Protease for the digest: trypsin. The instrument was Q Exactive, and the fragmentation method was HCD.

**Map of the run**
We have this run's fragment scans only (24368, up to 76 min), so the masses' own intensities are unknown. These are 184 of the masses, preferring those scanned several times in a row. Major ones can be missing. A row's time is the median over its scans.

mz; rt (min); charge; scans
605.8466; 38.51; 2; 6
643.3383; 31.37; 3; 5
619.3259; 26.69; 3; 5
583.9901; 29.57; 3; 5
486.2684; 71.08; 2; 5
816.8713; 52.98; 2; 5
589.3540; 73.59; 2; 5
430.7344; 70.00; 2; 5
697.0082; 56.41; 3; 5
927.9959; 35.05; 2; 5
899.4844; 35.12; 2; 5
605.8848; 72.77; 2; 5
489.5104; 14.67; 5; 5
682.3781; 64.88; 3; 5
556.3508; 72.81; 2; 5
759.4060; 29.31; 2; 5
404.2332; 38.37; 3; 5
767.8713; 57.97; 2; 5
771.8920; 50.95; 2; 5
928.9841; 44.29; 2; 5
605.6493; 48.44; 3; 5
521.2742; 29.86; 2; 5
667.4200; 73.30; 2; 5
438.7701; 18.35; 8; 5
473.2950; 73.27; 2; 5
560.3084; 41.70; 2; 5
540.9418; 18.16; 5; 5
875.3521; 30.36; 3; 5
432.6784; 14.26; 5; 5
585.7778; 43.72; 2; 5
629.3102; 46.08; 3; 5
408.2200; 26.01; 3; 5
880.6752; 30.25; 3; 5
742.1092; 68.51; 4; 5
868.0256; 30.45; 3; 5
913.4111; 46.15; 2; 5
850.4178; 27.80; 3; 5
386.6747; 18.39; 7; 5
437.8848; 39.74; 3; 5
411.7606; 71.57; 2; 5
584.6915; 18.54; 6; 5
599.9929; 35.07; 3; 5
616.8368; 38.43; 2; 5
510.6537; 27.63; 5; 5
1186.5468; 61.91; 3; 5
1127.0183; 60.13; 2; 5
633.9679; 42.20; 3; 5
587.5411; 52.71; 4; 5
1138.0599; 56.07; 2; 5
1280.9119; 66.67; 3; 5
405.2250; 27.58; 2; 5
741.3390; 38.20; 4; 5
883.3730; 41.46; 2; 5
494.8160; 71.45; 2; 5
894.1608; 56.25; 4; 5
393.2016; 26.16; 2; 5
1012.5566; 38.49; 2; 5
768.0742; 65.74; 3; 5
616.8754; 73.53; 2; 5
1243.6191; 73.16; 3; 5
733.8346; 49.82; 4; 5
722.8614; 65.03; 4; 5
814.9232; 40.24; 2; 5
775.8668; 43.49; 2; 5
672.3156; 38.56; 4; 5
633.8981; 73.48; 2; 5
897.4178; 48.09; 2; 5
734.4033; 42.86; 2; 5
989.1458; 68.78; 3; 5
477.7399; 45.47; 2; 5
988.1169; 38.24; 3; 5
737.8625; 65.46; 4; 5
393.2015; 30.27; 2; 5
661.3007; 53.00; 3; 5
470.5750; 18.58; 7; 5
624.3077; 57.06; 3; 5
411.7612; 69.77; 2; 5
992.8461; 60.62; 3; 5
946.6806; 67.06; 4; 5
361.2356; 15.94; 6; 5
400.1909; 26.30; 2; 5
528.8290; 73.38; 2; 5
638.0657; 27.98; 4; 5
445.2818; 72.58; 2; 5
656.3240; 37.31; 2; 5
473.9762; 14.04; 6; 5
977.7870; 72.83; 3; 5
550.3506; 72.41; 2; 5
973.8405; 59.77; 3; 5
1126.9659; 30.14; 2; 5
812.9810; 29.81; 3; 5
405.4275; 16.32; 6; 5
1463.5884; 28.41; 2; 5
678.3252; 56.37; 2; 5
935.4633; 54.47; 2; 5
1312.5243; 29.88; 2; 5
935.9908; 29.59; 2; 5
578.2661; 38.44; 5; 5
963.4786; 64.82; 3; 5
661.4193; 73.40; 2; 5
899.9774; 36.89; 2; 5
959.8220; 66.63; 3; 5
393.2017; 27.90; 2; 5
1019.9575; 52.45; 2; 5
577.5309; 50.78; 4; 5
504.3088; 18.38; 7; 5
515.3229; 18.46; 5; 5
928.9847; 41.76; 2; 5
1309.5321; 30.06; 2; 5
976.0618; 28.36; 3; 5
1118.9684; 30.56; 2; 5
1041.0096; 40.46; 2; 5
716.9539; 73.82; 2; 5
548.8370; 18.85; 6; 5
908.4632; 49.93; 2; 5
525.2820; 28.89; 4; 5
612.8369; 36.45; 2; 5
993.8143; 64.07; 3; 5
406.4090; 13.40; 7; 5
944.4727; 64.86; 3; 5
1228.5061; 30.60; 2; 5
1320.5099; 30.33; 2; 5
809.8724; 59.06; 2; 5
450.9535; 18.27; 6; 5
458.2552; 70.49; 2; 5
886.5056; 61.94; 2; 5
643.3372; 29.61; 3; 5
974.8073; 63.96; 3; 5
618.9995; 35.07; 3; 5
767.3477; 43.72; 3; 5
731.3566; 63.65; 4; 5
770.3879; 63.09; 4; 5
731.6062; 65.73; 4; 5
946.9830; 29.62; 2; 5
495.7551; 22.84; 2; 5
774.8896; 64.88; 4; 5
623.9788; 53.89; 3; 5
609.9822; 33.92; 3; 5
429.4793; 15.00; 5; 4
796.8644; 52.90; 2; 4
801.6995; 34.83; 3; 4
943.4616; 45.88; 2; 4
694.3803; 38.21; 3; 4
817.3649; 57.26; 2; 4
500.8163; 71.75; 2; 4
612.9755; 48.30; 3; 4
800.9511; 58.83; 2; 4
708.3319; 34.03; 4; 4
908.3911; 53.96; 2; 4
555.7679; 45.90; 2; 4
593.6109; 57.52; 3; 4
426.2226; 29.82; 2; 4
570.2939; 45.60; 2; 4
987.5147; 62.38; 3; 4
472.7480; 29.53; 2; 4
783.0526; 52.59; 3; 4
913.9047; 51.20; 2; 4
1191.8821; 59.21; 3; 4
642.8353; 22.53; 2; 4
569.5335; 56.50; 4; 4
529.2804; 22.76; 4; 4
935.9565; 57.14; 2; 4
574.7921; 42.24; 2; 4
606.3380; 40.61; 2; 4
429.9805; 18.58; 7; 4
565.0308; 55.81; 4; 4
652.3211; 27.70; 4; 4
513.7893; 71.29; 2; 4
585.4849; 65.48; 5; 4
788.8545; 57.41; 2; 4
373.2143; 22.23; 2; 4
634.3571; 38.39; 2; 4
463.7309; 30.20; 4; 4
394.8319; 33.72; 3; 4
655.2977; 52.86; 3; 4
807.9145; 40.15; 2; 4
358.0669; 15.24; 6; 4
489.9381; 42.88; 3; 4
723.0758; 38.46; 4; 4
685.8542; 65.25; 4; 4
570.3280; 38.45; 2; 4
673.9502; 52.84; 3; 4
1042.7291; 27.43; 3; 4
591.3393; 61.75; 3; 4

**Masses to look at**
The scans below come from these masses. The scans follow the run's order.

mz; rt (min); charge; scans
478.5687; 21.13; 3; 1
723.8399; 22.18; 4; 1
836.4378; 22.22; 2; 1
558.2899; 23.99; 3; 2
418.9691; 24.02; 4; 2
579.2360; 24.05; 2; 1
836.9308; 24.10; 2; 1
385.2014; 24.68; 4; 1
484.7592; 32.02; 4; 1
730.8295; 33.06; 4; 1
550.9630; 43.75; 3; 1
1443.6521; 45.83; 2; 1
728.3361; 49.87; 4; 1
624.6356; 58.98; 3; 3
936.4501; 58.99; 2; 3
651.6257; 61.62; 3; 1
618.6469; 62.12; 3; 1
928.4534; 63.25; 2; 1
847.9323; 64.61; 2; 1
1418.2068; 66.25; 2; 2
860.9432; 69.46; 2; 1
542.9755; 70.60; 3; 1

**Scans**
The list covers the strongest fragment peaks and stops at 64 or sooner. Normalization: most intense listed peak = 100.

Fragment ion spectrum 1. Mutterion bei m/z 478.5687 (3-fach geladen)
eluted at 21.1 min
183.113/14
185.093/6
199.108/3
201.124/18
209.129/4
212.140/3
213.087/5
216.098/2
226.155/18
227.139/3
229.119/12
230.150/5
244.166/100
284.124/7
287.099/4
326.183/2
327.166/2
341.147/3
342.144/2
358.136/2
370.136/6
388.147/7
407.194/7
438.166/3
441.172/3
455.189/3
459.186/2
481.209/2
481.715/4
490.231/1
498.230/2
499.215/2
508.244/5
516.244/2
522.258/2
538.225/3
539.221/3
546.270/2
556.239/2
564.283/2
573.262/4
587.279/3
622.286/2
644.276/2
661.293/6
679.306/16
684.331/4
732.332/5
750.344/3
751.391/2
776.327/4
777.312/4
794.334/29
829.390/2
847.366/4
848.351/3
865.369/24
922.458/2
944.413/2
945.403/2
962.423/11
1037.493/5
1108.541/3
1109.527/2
Identified fragments: 244.166 y2, 522.258 y4, 751.391 y6, 922.458 y8, 1037.493 y9, 1108.541 y10, 229.119 b2, 226.155 y2-18, 227.139 y2-17, 201.124 a2, 284.124 internal DPA, 287.099 internal N[Deamidated]GN, 341.147 internal PAN[Deamidated]G, 358.136 internal AN[Deamidated]GN, 388.147 internal N[Deamidated]GNT, 407.194 internal KYD, 455.189 internal PAN[Deamidated]GN, 508.244 internal TKYD, 556.239 internal PAN[Deamidated]GNT
Matches:
* IDPAN[Deamidated]GNTKYDPK | 95%

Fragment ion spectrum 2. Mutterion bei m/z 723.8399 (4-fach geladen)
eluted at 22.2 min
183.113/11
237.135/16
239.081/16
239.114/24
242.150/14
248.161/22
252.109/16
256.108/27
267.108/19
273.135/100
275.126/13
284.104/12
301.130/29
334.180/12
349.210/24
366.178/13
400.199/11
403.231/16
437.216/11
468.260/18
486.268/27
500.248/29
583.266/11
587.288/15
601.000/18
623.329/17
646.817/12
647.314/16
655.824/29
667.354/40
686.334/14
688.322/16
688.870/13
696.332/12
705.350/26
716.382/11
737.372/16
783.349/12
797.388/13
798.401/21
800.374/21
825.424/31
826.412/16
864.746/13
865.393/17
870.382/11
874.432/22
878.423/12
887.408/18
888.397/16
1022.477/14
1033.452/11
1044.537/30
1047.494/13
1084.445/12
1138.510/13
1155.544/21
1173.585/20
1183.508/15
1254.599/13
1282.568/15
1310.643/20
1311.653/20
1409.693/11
Identified fragments: 248.161 y2, 349.210 y3, 486.268 y4, 623.329 y5, 737.372 y6, 874.432 y7, 1044.537 y9, 1173.585 y10, 587.288 y10(2+), 1310.643 y11, 655.824 y11(2+), 1409.693 y12, 705.350 y12(2+), 798.401 y14(2+), 878.423 y15(2+), 864.746 y22(3+), 301.130 b2, 400.199 b3, 800.374 b6, 887.408 b7, 468.260 y4-18, 646.817 y11-18(2+), 647.314 y11-17(2+), 284.104 b2-17, 783.349 b6-17, 870.382 b7-17, 1033.452 b8-17, 273.135 a2, 237.135 internal VH, 239.114 internal HT, 252.109 internal HN, 267.108 internal HE, 275.126 internal HH, 366.178 internal VHE, 437.216 internal HEGL, 500.248 internal VERN[Deamidated], 1311.653 y11+i
Matches:
* NWVERN[Deamidated]SYSC[Carbamidomethyl]SVVHEGLHNHHTTK | 50%
* NWVER[Deamidated]NSYSC[Carbamidomethyl]SVVHEGLHNHHTTK | 50%

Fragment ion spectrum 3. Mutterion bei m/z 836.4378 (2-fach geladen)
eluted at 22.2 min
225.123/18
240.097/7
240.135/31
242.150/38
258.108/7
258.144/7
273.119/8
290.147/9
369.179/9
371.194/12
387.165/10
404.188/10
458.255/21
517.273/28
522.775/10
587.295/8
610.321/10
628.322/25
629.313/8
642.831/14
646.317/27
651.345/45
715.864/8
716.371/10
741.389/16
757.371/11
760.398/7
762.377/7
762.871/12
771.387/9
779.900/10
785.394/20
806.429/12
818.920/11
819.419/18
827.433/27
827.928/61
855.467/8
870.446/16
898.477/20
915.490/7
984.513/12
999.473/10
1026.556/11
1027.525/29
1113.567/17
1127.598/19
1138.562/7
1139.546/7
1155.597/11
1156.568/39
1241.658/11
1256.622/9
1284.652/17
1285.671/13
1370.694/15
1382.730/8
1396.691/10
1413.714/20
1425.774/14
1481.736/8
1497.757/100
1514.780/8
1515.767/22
Identified fragments: 290.147 y2, 404.188 y3, 517.273 y4, 646.317 y5, 915.490 y7, 458.255 y7(2+), 522.775 y8(2+), 587.295 y9(2+), 651.345 y10(2+), 715.864 y11(2+), 779.900 y12(2+), 242.150 b2, 371.194 b3, 628.322 b5, 757.371 b6, 870.446 b7, 1026.556 b8, 1155.597 b9, 1382.730 b11, 1497.757 b12, 273.119 y2-17, 387.165 y3-17, 785.394 y6-17, 898.477 y7-17, 1027.525 y8-17, 1156.568 y9-17, 1284.652 y10-17, 642.831 y10-17(2+), 1413.714 y11-17, 771.387 y12-17(2+), 225.123 b2-17, 610.321 b5-18, 1138.562 b9-17, 827.433 prec-18(2+), 827.928 prec-17(2+), 240.097 internal QE-18, 240.135 internal EK-18, 258.108 internal QE, 258.144 internal EK, 716.371 y11(2+)+i
Matches:
* LQEKEELRELNDR | 99%

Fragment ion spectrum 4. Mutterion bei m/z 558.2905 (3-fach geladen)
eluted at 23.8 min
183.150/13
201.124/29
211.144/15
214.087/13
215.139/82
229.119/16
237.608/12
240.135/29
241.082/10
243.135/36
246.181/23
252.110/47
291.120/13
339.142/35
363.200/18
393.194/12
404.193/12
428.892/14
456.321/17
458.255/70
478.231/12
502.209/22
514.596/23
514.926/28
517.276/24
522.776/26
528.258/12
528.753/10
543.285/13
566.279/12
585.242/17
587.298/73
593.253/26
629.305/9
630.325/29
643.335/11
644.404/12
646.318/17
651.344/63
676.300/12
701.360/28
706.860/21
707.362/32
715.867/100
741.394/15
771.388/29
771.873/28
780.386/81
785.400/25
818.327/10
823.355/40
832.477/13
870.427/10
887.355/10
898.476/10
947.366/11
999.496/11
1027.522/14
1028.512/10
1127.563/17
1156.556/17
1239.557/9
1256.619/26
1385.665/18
Relative to scan 3, this peptide measures about 0.99 Da heavier. The peaks in common include that scan's y3, y4, y5, y7(2+), y8(2+), y9(2+), y10(2+) and y11(2+). Moved by the same mass, divided by the ion's charge: that scan's b2 to 243.135, y12(2+) to 780.386.
Identified fragments: 404.193 y3, 517.276 y4, 646.318 y5, 458.255 y7(2+), 522.776 y8(2+), 587.298 y9(2+), 651.344 y10(2+), 715.867 y11(2+), 780.386 y12(2+), 243.135 b2, 785.400 y6-17, 393.194 y6-17(2+), 898.476 y7-17, 1156.556 y9-17, 706.860 y11-18(2+), 707.362 y11-17(2+), 771.388 y12-18(2+), 771.873 y12-17(2+), 215.139 a2
Matches:
* LQ[Deamidated]EKEELRELNDR | 99%

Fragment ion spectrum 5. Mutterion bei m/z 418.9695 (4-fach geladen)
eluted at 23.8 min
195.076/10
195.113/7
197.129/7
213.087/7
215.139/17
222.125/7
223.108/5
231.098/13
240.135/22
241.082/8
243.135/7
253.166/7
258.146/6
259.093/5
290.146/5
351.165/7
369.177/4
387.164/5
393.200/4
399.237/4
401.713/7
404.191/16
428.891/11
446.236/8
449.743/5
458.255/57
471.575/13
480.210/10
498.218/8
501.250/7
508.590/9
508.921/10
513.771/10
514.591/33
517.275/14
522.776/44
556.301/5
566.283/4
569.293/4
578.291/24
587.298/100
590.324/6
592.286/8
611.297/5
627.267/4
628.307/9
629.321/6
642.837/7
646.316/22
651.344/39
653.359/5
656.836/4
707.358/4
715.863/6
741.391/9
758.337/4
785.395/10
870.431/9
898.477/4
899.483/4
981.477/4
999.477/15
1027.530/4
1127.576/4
Same neutral mass as scan 4, in a different charge state and at about the same time. Shared peaks include scan 4's y3, y4, y5, y7(2+), y8(2+), y9(2+), y10(2+) and y11(2+).
Identified fragments: 290.146 y2, 404.191 y3, 517.275 y4, 646.316 y5, 401.713 y6(2+), 458.255 y7(2+), 522.776 y8(2+), 587.298 y9(2+), 651.344 y10(2+), 715.863 y11(2+), 243.135 b2, 629.321 b5, 387.164 y3-17, 628.307 y5-18, 785.395 y6-17, 393.200 y6-17(2+), 898.477 y7-17, 449.743 y7-17(2+), 513.771 y8-18(2+), 578.291 y9-18(2+), 642.837 y10-17(2+), 707.358 y11-17(2+), 215.139 a2, 231.098 internal Q[Deamidated]E-28, 240.135 internal EK-18, 241.082 internal Q[Deamidated]E-18, 258.146 internal EK, 259.093 internal Q[Deamidated]E, 399.237 internal ELR, 899.483 y7-17+i
Matches:
* LQ[Deamidated]EKEELRELNDR | 98%

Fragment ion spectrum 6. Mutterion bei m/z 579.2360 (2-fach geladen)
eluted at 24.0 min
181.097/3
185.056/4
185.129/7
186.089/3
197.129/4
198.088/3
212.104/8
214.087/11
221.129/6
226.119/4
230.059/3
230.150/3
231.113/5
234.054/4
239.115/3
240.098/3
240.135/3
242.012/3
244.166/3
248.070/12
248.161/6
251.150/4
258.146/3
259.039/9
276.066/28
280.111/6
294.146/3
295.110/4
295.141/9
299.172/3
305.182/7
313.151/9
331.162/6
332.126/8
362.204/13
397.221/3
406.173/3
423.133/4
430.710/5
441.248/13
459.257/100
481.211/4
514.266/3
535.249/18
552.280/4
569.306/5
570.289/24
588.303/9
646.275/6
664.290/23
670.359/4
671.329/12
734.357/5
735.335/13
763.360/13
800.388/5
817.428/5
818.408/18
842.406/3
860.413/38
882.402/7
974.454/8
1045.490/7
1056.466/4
Identified fragments: 248.161 y2, 305.182 y3, 362.204 y4, 459.257 y5, 588.303 y6, 735.335 y7, 882.402 y8, 276.066 b2, 423.133 b3, 230.150 y2-18, 441.248 y5-18, 221.129 y5-18(2+), 570.289 y6-18, 818.408 y8-64, 248.070 a2, 212.104 internal PGG, 295.110 internal FM[Oxidation], 313.151 internal PGGT
Matches:
* DC[Carbamidomethyl]FM[Oxidation]Q[Deamidated]PGGTK | 99%

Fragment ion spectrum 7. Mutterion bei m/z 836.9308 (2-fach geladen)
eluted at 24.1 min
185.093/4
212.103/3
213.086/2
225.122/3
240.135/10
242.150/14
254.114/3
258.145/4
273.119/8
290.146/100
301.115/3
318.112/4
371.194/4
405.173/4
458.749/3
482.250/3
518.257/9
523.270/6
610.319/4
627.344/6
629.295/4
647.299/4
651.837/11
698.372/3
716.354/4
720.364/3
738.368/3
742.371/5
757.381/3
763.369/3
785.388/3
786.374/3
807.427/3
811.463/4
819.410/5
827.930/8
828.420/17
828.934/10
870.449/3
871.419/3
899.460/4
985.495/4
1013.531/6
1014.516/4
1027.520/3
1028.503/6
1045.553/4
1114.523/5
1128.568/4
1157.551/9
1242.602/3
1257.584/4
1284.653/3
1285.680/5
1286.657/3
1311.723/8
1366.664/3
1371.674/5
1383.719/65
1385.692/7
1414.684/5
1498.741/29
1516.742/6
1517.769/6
Relative to scan 3, the neutral mass is about 0.99 Da heavier. The peaks in common include scan 3's b2, b3, b6, b7 and y2. Shifted by that mass: that scan's b11 to 1383.719, b12 to 1498.741, y3 to 405.173, y4 to 518.257, y5 to 647.299.
Identified fragments: 290.146 y2, 405.173 y3, 518.257 y4, 647.299 y5, 458.749 y7(2+), 523.270 y8(2+), 651.837 y10(2+), 716.354 y11(2+), 242.150 b2, 371.194 b3, 757.381 b6, 870.449 b7, 1383.719 b11, 1498.741 b12, 273.119 y2-17, 629.295 y5-18, 785.388 y6-18, 786.374 y6-17, 899.460 y7-17, 1027.520 y8-18, 1028.503 y8-17, 1157.551 y9-17, 1284.653 y10-18, 1414.684 y11-17, 225.122 b2-17, 610.319 b5-18, 827.930 prec-18(2+), 828.420 prec-17(2+), 240.135 internal EK-18, 258.145 internal EK
Matches:
* LQEKEELRELN[Deamidated]DR | 99%

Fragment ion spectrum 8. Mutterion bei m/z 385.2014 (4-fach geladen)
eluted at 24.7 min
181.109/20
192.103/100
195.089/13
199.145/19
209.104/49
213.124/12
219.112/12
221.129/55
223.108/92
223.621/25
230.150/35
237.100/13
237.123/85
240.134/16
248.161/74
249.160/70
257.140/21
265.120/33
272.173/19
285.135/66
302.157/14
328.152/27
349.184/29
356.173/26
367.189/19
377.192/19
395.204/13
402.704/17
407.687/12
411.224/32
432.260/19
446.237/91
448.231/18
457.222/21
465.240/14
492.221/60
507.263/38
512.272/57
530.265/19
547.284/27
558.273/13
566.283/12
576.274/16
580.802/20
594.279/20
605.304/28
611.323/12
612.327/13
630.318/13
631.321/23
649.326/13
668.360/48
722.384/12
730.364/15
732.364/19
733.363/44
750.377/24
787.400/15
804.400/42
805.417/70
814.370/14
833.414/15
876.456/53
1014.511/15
Identified fragments: 248.161 y2, 411.224 y3, 512.272 y4, 668.360 y6, 805.417 y7, 876.456 y8, 507.263 y9(2+), 580.802 y10(2+), 631.321 y11(2+), 733.363 b6, 367.189 b6(2+), 230.150 y2-18, 787.400 y7-18, 249.160 a2, 356.173 internal FHA, 395.204 internal HGVT, 457.222 internal TFHA
Matches:
* IYTFHAHGVTYTK | 99%

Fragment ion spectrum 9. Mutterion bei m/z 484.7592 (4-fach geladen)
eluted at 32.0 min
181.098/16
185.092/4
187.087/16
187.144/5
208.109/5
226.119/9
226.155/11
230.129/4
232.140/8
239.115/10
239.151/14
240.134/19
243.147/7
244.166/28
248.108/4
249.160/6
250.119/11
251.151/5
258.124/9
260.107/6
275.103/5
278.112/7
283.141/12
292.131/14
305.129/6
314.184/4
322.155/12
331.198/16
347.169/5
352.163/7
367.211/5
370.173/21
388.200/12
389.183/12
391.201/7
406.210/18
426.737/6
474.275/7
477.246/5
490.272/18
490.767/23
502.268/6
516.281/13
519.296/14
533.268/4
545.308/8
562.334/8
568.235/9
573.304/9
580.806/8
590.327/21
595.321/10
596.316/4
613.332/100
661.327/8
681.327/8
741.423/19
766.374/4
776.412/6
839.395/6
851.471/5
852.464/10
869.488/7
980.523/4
Identified fragments: 244.166 y2, 331.198 y3, 230.129 y4(2+), 516.281 y5, 613.332 y6, 741.423 y7, 869.488 y8, 580.806 y10(2+), 243.147 b2, 406.210 b3, 519.296 b4, 590.327 b5, 776.412 b6, 226.155 y2-18, 595.321 y6-18, 851.471 y8-18, 852.464 y8-17, 426.737 y8-17(2+), 980.523 y9-17, 490.272 y9-18(2+), 490.767 y9-17(2+), 226.119 b2-17, 388.200 b3-18, 389.183 b3-17, 502.268 b4-17, 573.304 b5-17, 562.334 a5, 185.092 internal SP, 250.119 internal NY-28, 258.124 internal AW, 278.112 internal NY, 283.141 internal PGQ, 292.131 internal YQ, 370.173 internal PGQS, 391.201 internal NYL
Matches:
* KNYLAWYQQKPGQSPK | 99%

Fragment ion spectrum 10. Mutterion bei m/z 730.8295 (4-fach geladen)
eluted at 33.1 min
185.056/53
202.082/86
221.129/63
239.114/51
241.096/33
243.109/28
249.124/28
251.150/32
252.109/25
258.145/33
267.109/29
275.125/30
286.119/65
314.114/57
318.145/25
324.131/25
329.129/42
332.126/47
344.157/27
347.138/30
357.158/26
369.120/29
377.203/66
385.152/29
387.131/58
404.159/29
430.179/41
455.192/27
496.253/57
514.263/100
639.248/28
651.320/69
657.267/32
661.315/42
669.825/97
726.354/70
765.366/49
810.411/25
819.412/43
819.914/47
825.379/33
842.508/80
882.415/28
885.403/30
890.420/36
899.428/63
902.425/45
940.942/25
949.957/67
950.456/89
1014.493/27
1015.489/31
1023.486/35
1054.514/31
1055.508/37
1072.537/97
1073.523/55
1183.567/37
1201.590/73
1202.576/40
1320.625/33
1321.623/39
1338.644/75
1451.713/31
Identified fragments: none made
Matches: no peptide assigned

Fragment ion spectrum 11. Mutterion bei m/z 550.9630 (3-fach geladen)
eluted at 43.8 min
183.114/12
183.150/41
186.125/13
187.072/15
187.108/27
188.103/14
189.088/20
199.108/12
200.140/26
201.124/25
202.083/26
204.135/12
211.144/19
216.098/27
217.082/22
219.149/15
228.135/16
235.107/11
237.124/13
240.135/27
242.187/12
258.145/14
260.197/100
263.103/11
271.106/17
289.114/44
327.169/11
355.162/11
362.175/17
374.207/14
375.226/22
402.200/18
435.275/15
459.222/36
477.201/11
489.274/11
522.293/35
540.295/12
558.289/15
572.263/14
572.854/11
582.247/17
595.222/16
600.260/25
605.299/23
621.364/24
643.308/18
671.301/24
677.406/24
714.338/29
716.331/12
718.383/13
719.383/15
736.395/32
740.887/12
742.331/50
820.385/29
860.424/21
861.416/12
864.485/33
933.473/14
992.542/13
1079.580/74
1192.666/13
Identified fragments: 260.197 y2, 375.226 y3, 522.293 y4, 621.364 y5, 736.395 y6, 864.485 y7, 992.542 y8, 1079.580 y9, 540.295 y9(2+), 1192.666 y10, 740.887 y13(2+), 258.145 b3, 459.222 b5, 242.187 y2-18, 718.383 y6-18, 240.135 b3-18, 327.169 b4-18, 271.106 internal SSN-18, 289.114 internal SSN, 362.175 internal DVF, 402.200 internal SSNI, 477.201 internal DVFD
Matches:
* AVSSNISQKDVFDLK | 99%

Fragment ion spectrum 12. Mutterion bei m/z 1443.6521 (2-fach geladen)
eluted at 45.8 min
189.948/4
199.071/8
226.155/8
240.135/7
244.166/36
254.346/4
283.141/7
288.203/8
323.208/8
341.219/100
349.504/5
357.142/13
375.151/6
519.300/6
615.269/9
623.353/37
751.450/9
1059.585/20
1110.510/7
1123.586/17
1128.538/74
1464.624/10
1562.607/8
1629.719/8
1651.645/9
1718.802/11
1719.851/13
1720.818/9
Identified fragments: 244.166 y2, 341.219 y3, 623.353 y6, 751.450 y7, 375.151 b4, 226.155 y2-18, 323.208 y3-18, 357.142 b4-18, 283.141 internal PGQ, 615.269 internal HWYQ
Matches:
* ASESVDSYGN[Deamidated]SFM[Oxidation]HWYQQKPGQPPK at M+1 | 30%
* ASESVDSYGNSFM[Oxidation]HWYQQ[Deamidated]KPGQPPK at M+1 | 10%
* ASESVDSYGNSFM[Oxidation]HWYQ[Deamidated]QKPGQPPK at M+1 | 10%
* ASESVDSYGNSFM[Oxidation]HWYQQKPGQPPK at M+2 | 10%

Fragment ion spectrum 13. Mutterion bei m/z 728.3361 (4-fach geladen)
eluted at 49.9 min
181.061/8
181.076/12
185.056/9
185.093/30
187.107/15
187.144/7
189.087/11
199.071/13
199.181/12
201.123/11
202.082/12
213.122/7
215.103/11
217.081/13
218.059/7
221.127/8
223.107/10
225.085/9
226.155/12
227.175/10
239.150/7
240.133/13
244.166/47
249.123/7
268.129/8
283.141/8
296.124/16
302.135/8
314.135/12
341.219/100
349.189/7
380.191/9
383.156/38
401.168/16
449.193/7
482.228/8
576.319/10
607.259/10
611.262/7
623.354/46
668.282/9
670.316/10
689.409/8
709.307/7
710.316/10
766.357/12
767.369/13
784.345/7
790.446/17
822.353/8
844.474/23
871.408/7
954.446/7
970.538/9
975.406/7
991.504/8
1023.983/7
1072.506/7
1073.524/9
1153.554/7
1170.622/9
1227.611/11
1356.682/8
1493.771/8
Identified fragments: 244.166 y2, 341.219 y3, 623.354 y6, 1170.622 y10, 1493.771 y12, 185.093 b2, 314.135 b3, 401.168 b4, 226.155 y2-18, 296.124 b3-18, 383.156 b4-18, 482.228 b5-18, 187.107 internal SV, 189.087 internal SE-28, 199.071 internal SE-18, 202.082 internal NS, 215.103 internal VD, 217.081 internal SE, 283.141 internal PGQ, 302.135 internal SVD, 380.191 internal PGQP
Matches:
* [Delta:H(2)C(2)]-ASESVDSYGNSFM[Oxidation]HWYQQKPGQPPK | 35%

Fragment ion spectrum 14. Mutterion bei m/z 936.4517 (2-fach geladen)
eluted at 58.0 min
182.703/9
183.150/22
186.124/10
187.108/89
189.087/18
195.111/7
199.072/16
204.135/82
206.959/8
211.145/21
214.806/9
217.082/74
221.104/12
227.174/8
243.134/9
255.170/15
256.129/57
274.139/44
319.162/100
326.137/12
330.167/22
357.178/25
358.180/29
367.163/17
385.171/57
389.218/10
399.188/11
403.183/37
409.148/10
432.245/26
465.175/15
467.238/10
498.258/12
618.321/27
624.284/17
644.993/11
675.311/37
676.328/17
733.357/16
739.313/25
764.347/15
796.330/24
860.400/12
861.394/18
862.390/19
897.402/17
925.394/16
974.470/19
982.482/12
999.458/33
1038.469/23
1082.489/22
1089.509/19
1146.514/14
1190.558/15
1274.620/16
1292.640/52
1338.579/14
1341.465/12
Identified fragments: 204.135 y2, 319.162 y3, 432.245 y4, 618.321 y5, 733.357 y6, 862.390 y7, 999.458 y8, 187.108 b2, 274.139 b3, 403.183 b4, 186.124 y2-18, 1082.489 y9-64, 256.129 b3-18, 385.171 b4-18, 498.258 b5-18, 183.150 internal LP-28, 189.087 internal SE-28, 199.072 internal SE-18, 211.145 internal LP, 217.082 internal SE, 243.134 internal EL, 330.167 internal SEL, 358.180 internal PIM[Oxidation], 624.284 internal PIM[Oxidation]HQ[Deamidated], 739.313 internal PIM[Oxidation]HQ[Deamidated]D
Matches:
* SVSELPIM[Oxidation]HQ[Deamidated]DWLN[Deamidated]GK | 98%

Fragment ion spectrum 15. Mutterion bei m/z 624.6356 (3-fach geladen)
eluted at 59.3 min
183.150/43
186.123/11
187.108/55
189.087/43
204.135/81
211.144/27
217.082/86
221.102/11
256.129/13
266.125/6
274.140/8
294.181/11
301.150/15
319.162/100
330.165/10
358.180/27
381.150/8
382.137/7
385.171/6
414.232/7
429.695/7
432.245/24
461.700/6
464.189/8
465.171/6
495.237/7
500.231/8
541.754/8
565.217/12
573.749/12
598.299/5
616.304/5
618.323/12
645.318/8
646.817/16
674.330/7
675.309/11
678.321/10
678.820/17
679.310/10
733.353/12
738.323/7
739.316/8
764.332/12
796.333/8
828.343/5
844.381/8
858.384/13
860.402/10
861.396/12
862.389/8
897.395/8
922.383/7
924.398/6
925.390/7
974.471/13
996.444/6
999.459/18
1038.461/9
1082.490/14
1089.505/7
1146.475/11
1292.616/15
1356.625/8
The same neutral mass as scan 14, at another charge. Recurring here: scan 14's b3, y2, y3, y4, y5, y6, y7 and y8.
Identified fragments: 204.135 y2, 319.162 y3, 432.245 y4, 618.323 y5, 733.353 y6, 862.389 y7, 999.459 y8, 500.231 y8(2+), 573.749 y9(2+), 1356.625 y11, 678.820 y11(2+), 187.108 b2, 274.140 b3, 186.123 y2-18, 414.232 y4-18, 301.150 y5-17(2+), 844.381 y7-18, 1082.490 y9-64, 646.817 y11-64(2+), 256.129 b3-18, 385.171 b4-18, 183.150 internal LP-28, 189.087 internal SE-28, 211.144 internal LP, 217.082 internal SE, 330.165 internal SEL, 358.180 internal PIM[Oxidation], 382.137 internal HQ[Deamidated]D, 495.237 internal PIM[Oxidation]H
Matches:
* SVSELPIM[Oxidation]HQ[Deamidated]DWLN[Deamidated]GK | 98%

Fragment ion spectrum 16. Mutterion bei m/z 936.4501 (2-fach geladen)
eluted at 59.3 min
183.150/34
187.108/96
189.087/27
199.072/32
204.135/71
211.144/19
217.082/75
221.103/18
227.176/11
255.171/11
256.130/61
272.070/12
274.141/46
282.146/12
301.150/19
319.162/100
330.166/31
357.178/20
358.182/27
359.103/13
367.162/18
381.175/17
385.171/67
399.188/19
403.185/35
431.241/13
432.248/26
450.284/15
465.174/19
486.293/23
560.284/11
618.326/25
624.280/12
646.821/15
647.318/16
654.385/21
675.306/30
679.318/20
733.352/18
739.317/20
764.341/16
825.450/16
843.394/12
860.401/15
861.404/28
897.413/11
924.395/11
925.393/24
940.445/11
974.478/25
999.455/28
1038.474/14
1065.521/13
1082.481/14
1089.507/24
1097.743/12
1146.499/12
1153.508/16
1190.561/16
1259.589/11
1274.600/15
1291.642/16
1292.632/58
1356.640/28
Same neutral mass as scan 15, in a different charge state and at about the same time. Shared peaks include scan 15's b3, y2, y3, y4, y5, y6, y8 and y11.
Identified fragments: 204.135 y2, 319.162 y3, 432.248 y4, 618.326 y5, 733.352 y6, 999.455 y8, 1146.499 y9, 1259.589 y10, 1356.640 y11, 843.394 y14(2+), 187.108 b2, 274.141 b3, 403.185 b4, 301.150 y3-18, 1292.632 y11-64, 256.130 b3-18, 385.171 b4-18, 330.166 internal SEL, 358.182 internal PIM[Oxidation], 624.280 internal PIM[Oxidation]HQ[Deamidated]
Matches:
* SVSELPIM[Oxidation]HQ[Deamidated]DWLN[Deamidated]GK | 90%

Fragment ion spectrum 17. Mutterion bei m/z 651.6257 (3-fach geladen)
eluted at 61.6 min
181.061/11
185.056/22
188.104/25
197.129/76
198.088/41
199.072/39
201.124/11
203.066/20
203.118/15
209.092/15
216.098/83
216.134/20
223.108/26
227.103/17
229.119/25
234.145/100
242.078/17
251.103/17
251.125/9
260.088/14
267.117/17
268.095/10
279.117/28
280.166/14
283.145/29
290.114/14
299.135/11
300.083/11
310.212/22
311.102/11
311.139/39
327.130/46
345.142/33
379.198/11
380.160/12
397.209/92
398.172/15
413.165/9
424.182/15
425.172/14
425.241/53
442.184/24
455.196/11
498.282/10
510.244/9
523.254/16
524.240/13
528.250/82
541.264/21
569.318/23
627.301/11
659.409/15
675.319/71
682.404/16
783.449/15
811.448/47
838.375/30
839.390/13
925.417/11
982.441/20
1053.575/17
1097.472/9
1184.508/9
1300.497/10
Identified fragments: 234.145 y2, 397.209 y3, 528.250 y4, 675.319 y5, 838.375 y6, 925.417 y7, 982.441 y8, 1097.472 y9, 1184.508 y10, 216.098 b2, 345.142 b3, 541.264 b5, 216.134 y2-18, 379.198 y3-18, 510.244 y4-18, 198.088 b2-18, 199.072 b2-17, 327.130 b3-18, 424.182 b4-18, 425.172 b4-17, 523.254 b5-18, 524.240 b5-17, 839.390 b8-17, 188.104 a2, 185.056 internal DS-18, 197.129 internal PV, 201.124 internal LD-28, 203.066 internal DS, 209.092 internal EP-18, 223.108 internal SY-28, 227.103 internal EP, 229.119 internal LD, 242.078 internal SDG-18, 251.103 internal SY, 260.088 internal SDG, 279.117 internal FM, 283.145 internal YF-28, 310.212 internal PVL, 311.139 internal YF, 380.160 internal SYF-18, 398.172 internal SYF, 425.241 internal PVLD, 442.184 internal YFM, 455.196 internal GSYF, 627.301 internal PVLDSD
Matches:
* NTEPVLDSDGSYFMYSK | 99%

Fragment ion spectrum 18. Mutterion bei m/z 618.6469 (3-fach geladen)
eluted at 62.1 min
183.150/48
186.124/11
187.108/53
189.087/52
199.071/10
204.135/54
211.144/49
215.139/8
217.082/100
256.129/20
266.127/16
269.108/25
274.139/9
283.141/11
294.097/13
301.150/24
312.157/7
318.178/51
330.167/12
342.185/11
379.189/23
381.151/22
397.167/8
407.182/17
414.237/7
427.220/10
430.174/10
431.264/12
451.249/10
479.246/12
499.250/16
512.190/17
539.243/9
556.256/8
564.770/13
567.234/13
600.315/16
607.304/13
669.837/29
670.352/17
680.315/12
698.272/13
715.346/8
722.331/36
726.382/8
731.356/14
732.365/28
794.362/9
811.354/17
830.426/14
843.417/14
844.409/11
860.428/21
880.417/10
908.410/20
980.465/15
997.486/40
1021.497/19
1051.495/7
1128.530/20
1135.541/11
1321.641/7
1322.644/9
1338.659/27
Against scan 15, this peptide measures about 17.97 Da lighter. The peaks in common include that scan's b2, b3 and y2. Shifted by that mass, divided by the ion's charge: scan 15's y9(2+) to 564.770, y11 to 1338.659, y11(2+) to 669.837.
Identified fragments: 204.135 y2, 318.178 y3, 431.264 y4, 732.365 y6, 860.428 y7, 997.486 y8, 499.250 y8(2+), 1128.530 y9, 564.770 y9(2+), 1338.659 y11, 669.837 y11(2+), 726.382 y12(2+), 187.108 b2, 274.139 b3, 186.124 y2-18, 301.150 y3-17, 414.237 y4-17, 600.315 y5-17, 715.346 y6-17, 980.465 y8-17, 556.256 y9-17(2+), 1321.641 y11-17, 256.129 b3-18, 312.157 internal SEL-18, 330.167 internal SEL, 342.185 internal PIM, 381.151 internal HQD, 397.167 internal MHQ, 427.220 internal SELP, 430.174 internal QDW, 479.246 internal PIMH, 512.190 internal MHQD, 567.234 internal HQDW, 607.304 internal PIMHQ, 722.331 internal PIMHQD, 1322.644 y11-17+i
Matches:
* SVSELPIMHQDWLNGK | 99%

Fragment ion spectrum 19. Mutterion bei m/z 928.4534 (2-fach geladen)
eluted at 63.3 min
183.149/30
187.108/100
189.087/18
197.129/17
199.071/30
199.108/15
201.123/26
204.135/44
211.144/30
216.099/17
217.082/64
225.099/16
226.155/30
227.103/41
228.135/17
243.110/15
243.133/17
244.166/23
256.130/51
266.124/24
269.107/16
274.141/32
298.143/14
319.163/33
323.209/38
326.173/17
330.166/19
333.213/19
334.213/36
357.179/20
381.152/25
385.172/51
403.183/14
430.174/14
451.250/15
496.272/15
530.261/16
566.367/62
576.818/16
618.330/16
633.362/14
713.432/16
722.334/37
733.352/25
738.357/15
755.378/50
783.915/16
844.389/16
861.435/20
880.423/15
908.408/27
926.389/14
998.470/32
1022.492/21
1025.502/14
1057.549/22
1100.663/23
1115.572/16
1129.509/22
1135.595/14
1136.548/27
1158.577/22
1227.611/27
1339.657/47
Identified fragments: 204.135 y2, 319.163 y3, 618.330 y5, 733.352 y6, 998.470 y8, 1129.509 y9, 1339.657 y11, 187.108 b2, 274.141 b3, 403.183 b4, 844.389 y7-17, 256.130 b3-18, 385.172 b4-18, 330.166 internal SEL, 381.152 internal HQD, 430.174 internal QDW, 722.334 internal PIMHQD
Matches:
* SVSELPIMHQDWLN[Deamidated]GK at M+1 | 55%

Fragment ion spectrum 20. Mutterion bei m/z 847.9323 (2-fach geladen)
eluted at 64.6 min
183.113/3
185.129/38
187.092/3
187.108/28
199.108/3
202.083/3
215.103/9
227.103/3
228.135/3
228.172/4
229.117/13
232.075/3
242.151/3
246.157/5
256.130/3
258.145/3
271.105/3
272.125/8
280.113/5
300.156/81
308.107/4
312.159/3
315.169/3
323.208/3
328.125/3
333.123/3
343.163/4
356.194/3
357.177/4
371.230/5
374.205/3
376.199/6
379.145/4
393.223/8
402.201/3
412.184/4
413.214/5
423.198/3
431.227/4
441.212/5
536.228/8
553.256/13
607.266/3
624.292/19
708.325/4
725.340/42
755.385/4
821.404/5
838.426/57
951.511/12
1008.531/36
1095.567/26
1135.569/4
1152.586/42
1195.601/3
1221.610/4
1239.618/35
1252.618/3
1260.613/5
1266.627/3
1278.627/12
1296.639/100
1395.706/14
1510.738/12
Identified fragments: 246.157 y2, 393.223 y3, 553.256 y4, 624.292 y5, 725.340 y6, 838.426 y7, 951.511 y8, 1008.531 y9, 1095.567 y10, 1152.586 y11, 1239.618 y12, 1296.639 y13, 1395.706 y14, 1510.738 y15, 185.129 b2, 300.156 b3, 376.199 y3-17, 536.228 y4-17, 607.266 y5-17, 821.404 y7-17, 1135.569 y11-17, 1221.610 y12-18, 1278.627 y13-18, 187.108 internal DV-28, 202.083 internal GSG, 215.103 internal DV, 229.117 internal LD, 232.075 internal AC[Carbamidomethyl], 258.145 internal SGI, 272.125 internal DVG, 280.113 internal C[Carbamidomethyl]F-28, 308.107 internal C[Carbamidomethyl]F, 315.169 internal GSGI, 333.123 internal TAC[Carbamidomethyl], 371.230 internal SGIL, 379.145 internal AC[Carbamidomethyl]F
Matches:
* ALDVGSGSGILTAC[Carbamidomethyl]FAR | 99%

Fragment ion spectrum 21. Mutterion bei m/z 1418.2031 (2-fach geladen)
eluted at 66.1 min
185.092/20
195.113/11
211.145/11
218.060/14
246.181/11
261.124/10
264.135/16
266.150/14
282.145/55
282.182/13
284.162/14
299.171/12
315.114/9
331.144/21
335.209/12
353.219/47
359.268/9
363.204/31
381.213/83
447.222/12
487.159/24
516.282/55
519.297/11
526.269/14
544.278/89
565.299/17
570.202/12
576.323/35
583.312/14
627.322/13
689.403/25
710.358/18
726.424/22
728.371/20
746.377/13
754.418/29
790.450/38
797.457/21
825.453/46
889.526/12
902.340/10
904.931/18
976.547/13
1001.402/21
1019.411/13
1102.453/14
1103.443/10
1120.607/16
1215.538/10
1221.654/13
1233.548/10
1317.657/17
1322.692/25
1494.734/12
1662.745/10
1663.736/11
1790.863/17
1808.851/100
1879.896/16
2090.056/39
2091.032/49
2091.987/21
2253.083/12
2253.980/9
Identified fragments: 246.181 y2, 359.268 y3, 519.297 y4, 576.323 y5, 689.403 y6, 790.450 y7, 889.526 y8, 976.547 y9, 1120.607 y11, 1221.654 y12, 1322.692 y13, 1494.734 y15, 1808.851 y18, 904.931 y18(2+), 1879.896 y19, 2090.056 y21, 2253.083 y22, 583.312 b6, 746.377 b7, 710.358 y14-18(2+), 1790.863 y18-18, 185.092 b2-18, 282.145 b3-18, 565.299 b6-18, 728.371 b7-18, 195.113 internal PP, 211.145 internal PL, 218.060 internal GC[Carbamidomethyl], 261.124 internal YP, 266.150 internal PSV-18, 282.182 internal PLA, 284.162 internal PSV, 315.114 internal PGC[Carbamidomethyl], 331.144 internal LGC[Carbamidomethyl], 381.213 internal PPSV, 447.222 internal PSVY, 487.159 internal PGC[Carbamidomethyl]GD, 544.278 internal PPSVY
Matches:
* TTPPSVYPLAPGC[Carbamidomethyl]GDTTGSSVTLGC[Carbamidomethyl]LVK | 99%

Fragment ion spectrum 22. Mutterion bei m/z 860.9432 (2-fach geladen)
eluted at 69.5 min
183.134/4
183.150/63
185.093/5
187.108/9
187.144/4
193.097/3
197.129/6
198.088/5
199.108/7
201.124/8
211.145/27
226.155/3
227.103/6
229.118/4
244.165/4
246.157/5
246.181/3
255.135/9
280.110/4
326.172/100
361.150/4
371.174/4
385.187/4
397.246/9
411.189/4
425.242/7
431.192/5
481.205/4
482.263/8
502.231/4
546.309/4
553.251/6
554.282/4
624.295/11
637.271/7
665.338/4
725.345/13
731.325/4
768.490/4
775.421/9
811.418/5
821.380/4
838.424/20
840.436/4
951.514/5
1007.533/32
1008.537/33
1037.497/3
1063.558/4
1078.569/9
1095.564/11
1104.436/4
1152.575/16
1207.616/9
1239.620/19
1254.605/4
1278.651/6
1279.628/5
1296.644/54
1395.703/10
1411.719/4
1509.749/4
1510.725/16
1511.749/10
Relative to scan 20, this peptide measures about 26.02 Da heavier. Recurring here: scan 20's y8, y9, y10, y11, y12, y13, y14 and y15. Shifted by that mass: that scan's b2 to 211.145, b3 to 326.172.
Identified fragments: 246.157 y2, 553.251 y4, 624.295 y5, 725.345 y6, 838.424 y7, 951.514 y8, 1008.537 y9, 1095.564 y10, 1152.575 y11, 1239.620 y12, 1296.644 y13, 1395.703 y14, 1510.725 y15, 211.145 b2, 326.172 b3, 425.242 b4, 482.263 b5, 1278.651 y13-18, 1279.628 y13-17, 183.150 a2, 397.246 a4, 201.124 internal LD-28, 229.118 internal LD
Matches:
* [Delta:H(2)C(2)]-ALDVGSGSGILTAC[Carbamidomethyl]FAR | 85%

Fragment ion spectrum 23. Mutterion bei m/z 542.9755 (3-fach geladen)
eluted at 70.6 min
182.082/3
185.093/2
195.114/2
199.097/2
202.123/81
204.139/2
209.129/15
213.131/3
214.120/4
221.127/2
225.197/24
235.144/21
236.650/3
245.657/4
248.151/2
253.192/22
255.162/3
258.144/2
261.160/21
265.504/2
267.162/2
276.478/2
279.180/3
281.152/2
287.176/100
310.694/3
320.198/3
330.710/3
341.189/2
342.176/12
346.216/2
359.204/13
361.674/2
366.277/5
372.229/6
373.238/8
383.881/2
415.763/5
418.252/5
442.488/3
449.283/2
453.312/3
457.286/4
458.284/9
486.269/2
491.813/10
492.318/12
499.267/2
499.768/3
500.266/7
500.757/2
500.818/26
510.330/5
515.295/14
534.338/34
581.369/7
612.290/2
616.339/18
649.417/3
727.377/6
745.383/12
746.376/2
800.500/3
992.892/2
Identified fragments: 359.204 y3, 515.295 y5, 616.339 y6, 745.383 y7, 253.192 b2, 366.277 b3, 453.312 b4, 510.330 b5, 581.369 b6, 341.189 y3-18, 342.176 y3-17, 221.127 y4-17(2+), 727.377 y7-18, 492.318 b5-18, 225.197 a2, 258.144 internal ISG
Matches:
* [Delta:H(2)C(2)]-LLISGATSLETGVPSR | 90%

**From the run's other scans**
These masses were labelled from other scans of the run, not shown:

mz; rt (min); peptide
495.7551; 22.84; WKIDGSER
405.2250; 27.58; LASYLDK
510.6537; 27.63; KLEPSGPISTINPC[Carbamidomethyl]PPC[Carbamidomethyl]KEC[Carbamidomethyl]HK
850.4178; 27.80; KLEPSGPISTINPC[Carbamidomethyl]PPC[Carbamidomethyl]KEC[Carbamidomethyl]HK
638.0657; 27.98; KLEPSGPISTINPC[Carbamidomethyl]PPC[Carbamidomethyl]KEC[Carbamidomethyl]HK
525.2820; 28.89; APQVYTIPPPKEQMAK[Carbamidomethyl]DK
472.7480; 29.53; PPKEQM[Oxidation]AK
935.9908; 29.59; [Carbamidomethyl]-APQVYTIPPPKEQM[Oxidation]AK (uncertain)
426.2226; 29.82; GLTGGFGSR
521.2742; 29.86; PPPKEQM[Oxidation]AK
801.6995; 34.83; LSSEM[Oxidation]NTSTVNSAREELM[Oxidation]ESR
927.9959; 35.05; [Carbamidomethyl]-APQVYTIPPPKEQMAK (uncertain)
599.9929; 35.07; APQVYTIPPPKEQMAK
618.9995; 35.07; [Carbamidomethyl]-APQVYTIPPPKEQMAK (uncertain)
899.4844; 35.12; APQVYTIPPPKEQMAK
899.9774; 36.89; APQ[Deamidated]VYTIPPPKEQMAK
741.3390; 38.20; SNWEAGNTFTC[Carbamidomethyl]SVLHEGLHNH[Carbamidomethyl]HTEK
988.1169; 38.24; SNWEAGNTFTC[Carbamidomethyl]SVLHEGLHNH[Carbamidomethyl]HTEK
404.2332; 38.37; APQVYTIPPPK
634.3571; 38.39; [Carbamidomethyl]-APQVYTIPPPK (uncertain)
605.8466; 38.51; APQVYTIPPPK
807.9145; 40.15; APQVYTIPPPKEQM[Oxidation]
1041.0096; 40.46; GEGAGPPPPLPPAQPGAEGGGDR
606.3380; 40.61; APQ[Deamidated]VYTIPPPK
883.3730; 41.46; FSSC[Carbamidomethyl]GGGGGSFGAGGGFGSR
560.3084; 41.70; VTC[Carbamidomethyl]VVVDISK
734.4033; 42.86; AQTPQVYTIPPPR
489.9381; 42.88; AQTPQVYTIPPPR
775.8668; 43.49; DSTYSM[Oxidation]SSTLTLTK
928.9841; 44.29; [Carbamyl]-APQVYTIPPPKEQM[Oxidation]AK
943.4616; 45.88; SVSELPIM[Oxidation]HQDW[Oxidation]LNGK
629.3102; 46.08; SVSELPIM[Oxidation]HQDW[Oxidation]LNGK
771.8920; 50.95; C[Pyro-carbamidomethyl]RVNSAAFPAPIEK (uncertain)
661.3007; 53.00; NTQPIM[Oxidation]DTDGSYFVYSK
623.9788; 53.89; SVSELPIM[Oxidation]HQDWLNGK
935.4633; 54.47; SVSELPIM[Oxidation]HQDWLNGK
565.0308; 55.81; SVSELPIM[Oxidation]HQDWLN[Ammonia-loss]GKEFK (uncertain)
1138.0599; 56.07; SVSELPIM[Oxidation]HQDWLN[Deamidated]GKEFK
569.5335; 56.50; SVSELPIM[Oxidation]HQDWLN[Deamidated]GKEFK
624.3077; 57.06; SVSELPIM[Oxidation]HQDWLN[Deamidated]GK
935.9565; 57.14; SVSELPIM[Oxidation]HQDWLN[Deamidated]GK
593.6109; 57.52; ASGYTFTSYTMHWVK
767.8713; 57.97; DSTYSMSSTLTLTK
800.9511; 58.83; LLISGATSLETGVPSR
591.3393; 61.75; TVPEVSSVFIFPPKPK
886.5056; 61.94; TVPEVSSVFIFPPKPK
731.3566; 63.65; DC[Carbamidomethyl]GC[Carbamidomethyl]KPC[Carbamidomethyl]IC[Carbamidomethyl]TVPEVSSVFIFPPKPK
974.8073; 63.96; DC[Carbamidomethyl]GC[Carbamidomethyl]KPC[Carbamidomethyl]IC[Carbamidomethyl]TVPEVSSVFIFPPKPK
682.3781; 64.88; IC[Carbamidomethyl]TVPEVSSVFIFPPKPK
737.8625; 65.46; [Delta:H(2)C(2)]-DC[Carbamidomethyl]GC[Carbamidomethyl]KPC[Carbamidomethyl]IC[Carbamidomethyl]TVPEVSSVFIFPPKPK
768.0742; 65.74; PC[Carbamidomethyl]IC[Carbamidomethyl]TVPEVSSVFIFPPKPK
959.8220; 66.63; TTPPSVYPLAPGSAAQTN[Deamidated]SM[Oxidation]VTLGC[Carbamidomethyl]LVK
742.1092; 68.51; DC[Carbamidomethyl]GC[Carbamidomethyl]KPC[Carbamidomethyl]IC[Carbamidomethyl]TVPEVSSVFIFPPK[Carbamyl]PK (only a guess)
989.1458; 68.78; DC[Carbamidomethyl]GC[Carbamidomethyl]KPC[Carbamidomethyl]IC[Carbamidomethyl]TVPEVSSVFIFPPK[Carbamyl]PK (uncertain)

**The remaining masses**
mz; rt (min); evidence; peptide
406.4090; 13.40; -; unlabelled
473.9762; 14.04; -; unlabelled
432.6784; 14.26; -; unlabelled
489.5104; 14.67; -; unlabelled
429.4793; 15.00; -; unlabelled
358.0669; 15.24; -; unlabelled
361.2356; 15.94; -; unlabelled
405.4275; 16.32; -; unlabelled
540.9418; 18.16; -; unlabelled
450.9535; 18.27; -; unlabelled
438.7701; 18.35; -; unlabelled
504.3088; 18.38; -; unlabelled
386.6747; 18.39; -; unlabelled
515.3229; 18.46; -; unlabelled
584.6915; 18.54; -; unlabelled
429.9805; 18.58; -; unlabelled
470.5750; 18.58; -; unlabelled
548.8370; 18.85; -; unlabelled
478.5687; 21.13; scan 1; IDPAN[Deamidated]GNTKYDPK
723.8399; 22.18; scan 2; NWVERN[Deamidated]SYSC[Carbamidomethyl]SVVHEGLHNHHTTK (site uncertain)
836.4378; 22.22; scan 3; LQEKEELRELNDR
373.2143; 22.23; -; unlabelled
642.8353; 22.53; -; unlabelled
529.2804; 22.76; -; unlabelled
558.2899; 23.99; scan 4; LQ[Deamidated]EKEELRELNDR
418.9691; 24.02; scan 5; LQ[Deamidated]EKEELRELNDR
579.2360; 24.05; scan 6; DC[Carbamidomethyl]FM[Oxidation]Q[Deamidated]PGGTK
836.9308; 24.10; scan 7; LQEKEELRELN[Deamidated]DR
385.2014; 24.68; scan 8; IYTFHAHGVTYTK
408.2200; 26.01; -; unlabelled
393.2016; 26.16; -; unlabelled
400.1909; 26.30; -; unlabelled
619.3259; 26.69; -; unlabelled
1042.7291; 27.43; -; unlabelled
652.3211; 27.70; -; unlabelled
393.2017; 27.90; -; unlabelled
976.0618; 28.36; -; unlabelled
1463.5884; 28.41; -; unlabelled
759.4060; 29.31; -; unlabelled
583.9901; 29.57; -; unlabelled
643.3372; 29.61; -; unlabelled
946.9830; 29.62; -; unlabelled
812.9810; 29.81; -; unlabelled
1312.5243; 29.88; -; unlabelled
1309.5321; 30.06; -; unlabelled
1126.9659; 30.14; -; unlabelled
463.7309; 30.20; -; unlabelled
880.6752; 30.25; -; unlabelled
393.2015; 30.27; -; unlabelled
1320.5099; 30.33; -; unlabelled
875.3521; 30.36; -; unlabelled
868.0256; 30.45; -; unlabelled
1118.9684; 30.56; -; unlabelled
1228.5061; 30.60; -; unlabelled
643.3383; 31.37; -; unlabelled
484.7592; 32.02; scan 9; KNYLAWYQQKPGQSPK
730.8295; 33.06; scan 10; unlabelled
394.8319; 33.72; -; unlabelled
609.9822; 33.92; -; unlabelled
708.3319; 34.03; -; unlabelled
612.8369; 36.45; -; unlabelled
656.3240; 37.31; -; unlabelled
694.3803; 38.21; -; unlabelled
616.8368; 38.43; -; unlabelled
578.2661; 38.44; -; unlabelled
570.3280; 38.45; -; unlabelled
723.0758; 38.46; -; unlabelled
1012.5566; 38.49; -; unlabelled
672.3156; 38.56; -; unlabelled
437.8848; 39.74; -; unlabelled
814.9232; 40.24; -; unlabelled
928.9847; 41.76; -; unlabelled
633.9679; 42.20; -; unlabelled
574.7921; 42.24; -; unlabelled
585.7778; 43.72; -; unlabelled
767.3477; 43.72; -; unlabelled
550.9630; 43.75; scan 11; AVSSNISQKDVFDLK
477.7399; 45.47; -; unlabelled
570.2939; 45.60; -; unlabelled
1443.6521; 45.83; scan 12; ASESVDSYGN[Deamidated]SFM[Oxidation]HWYQQKPGQPPK at M+1 (only a guess)
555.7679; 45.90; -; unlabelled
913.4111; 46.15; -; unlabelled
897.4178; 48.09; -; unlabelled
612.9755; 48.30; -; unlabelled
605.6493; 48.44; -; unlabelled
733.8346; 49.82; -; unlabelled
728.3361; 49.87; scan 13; [Delta:H(2)C(2)]-ASESVDSYGNSFM[Oxidation]HWYQQKPGQPPK (only a guess)
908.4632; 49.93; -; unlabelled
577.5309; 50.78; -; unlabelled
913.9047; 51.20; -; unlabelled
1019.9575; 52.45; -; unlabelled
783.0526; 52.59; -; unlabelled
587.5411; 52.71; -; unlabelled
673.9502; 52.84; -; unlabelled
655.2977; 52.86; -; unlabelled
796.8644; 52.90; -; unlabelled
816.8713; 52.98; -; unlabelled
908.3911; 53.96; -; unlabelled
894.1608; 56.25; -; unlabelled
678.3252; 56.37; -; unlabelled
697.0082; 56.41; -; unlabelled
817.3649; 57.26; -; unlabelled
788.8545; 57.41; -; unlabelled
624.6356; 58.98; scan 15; SVSELPIM[Oxidation]HQ[Deamidated]DWLN[Deamidated]GK
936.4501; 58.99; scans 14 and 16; SVSELPIM[Oxidation]HQ[Deamidated]DWLN[Deamidated]GK
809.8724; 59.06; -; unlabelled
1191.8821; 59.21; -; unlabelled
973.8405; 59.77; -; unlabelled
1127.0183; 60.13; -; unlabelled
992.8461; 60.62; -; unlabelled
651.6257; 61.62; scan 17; NTEPVLDSDGSYFMYSK
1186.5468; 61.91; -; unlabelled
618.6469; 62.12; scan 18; SVSELPIMHQDWLNGK
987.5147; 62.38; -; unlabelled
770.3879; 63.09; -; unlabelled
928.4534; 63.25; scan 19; SVSELPIMHQDWLN[Deamidated]GK at M+1 (uncertain)
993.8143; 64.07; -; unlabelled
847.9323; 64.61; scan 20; ALDVGSGSGILTAC[Carbamidomethyl]FAR
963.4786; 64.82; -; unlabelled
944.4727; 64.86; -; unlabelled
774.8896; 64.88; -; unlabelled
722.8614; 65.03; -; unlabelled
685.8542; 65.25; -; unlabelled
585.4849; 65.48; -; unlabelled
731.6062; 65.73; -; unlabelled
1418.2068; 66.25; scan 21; TTPPSVYPLAPGC[Carbamidomethyl]GDTTGSSVTLGC[Carbamidomethyl]LVK
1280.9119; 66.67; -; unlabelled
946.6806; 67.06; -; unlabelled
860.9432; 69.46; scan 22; [Delta:H(2)C(2)]-ALDVGSGSGILTAC[Carbamidomethyl]FAR
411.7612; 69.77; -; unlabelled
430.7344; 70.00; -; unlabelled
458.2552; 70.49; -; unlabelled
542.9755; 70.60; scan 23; [Delta:H(2)C(2)]-LLISGATSLETGVPSR
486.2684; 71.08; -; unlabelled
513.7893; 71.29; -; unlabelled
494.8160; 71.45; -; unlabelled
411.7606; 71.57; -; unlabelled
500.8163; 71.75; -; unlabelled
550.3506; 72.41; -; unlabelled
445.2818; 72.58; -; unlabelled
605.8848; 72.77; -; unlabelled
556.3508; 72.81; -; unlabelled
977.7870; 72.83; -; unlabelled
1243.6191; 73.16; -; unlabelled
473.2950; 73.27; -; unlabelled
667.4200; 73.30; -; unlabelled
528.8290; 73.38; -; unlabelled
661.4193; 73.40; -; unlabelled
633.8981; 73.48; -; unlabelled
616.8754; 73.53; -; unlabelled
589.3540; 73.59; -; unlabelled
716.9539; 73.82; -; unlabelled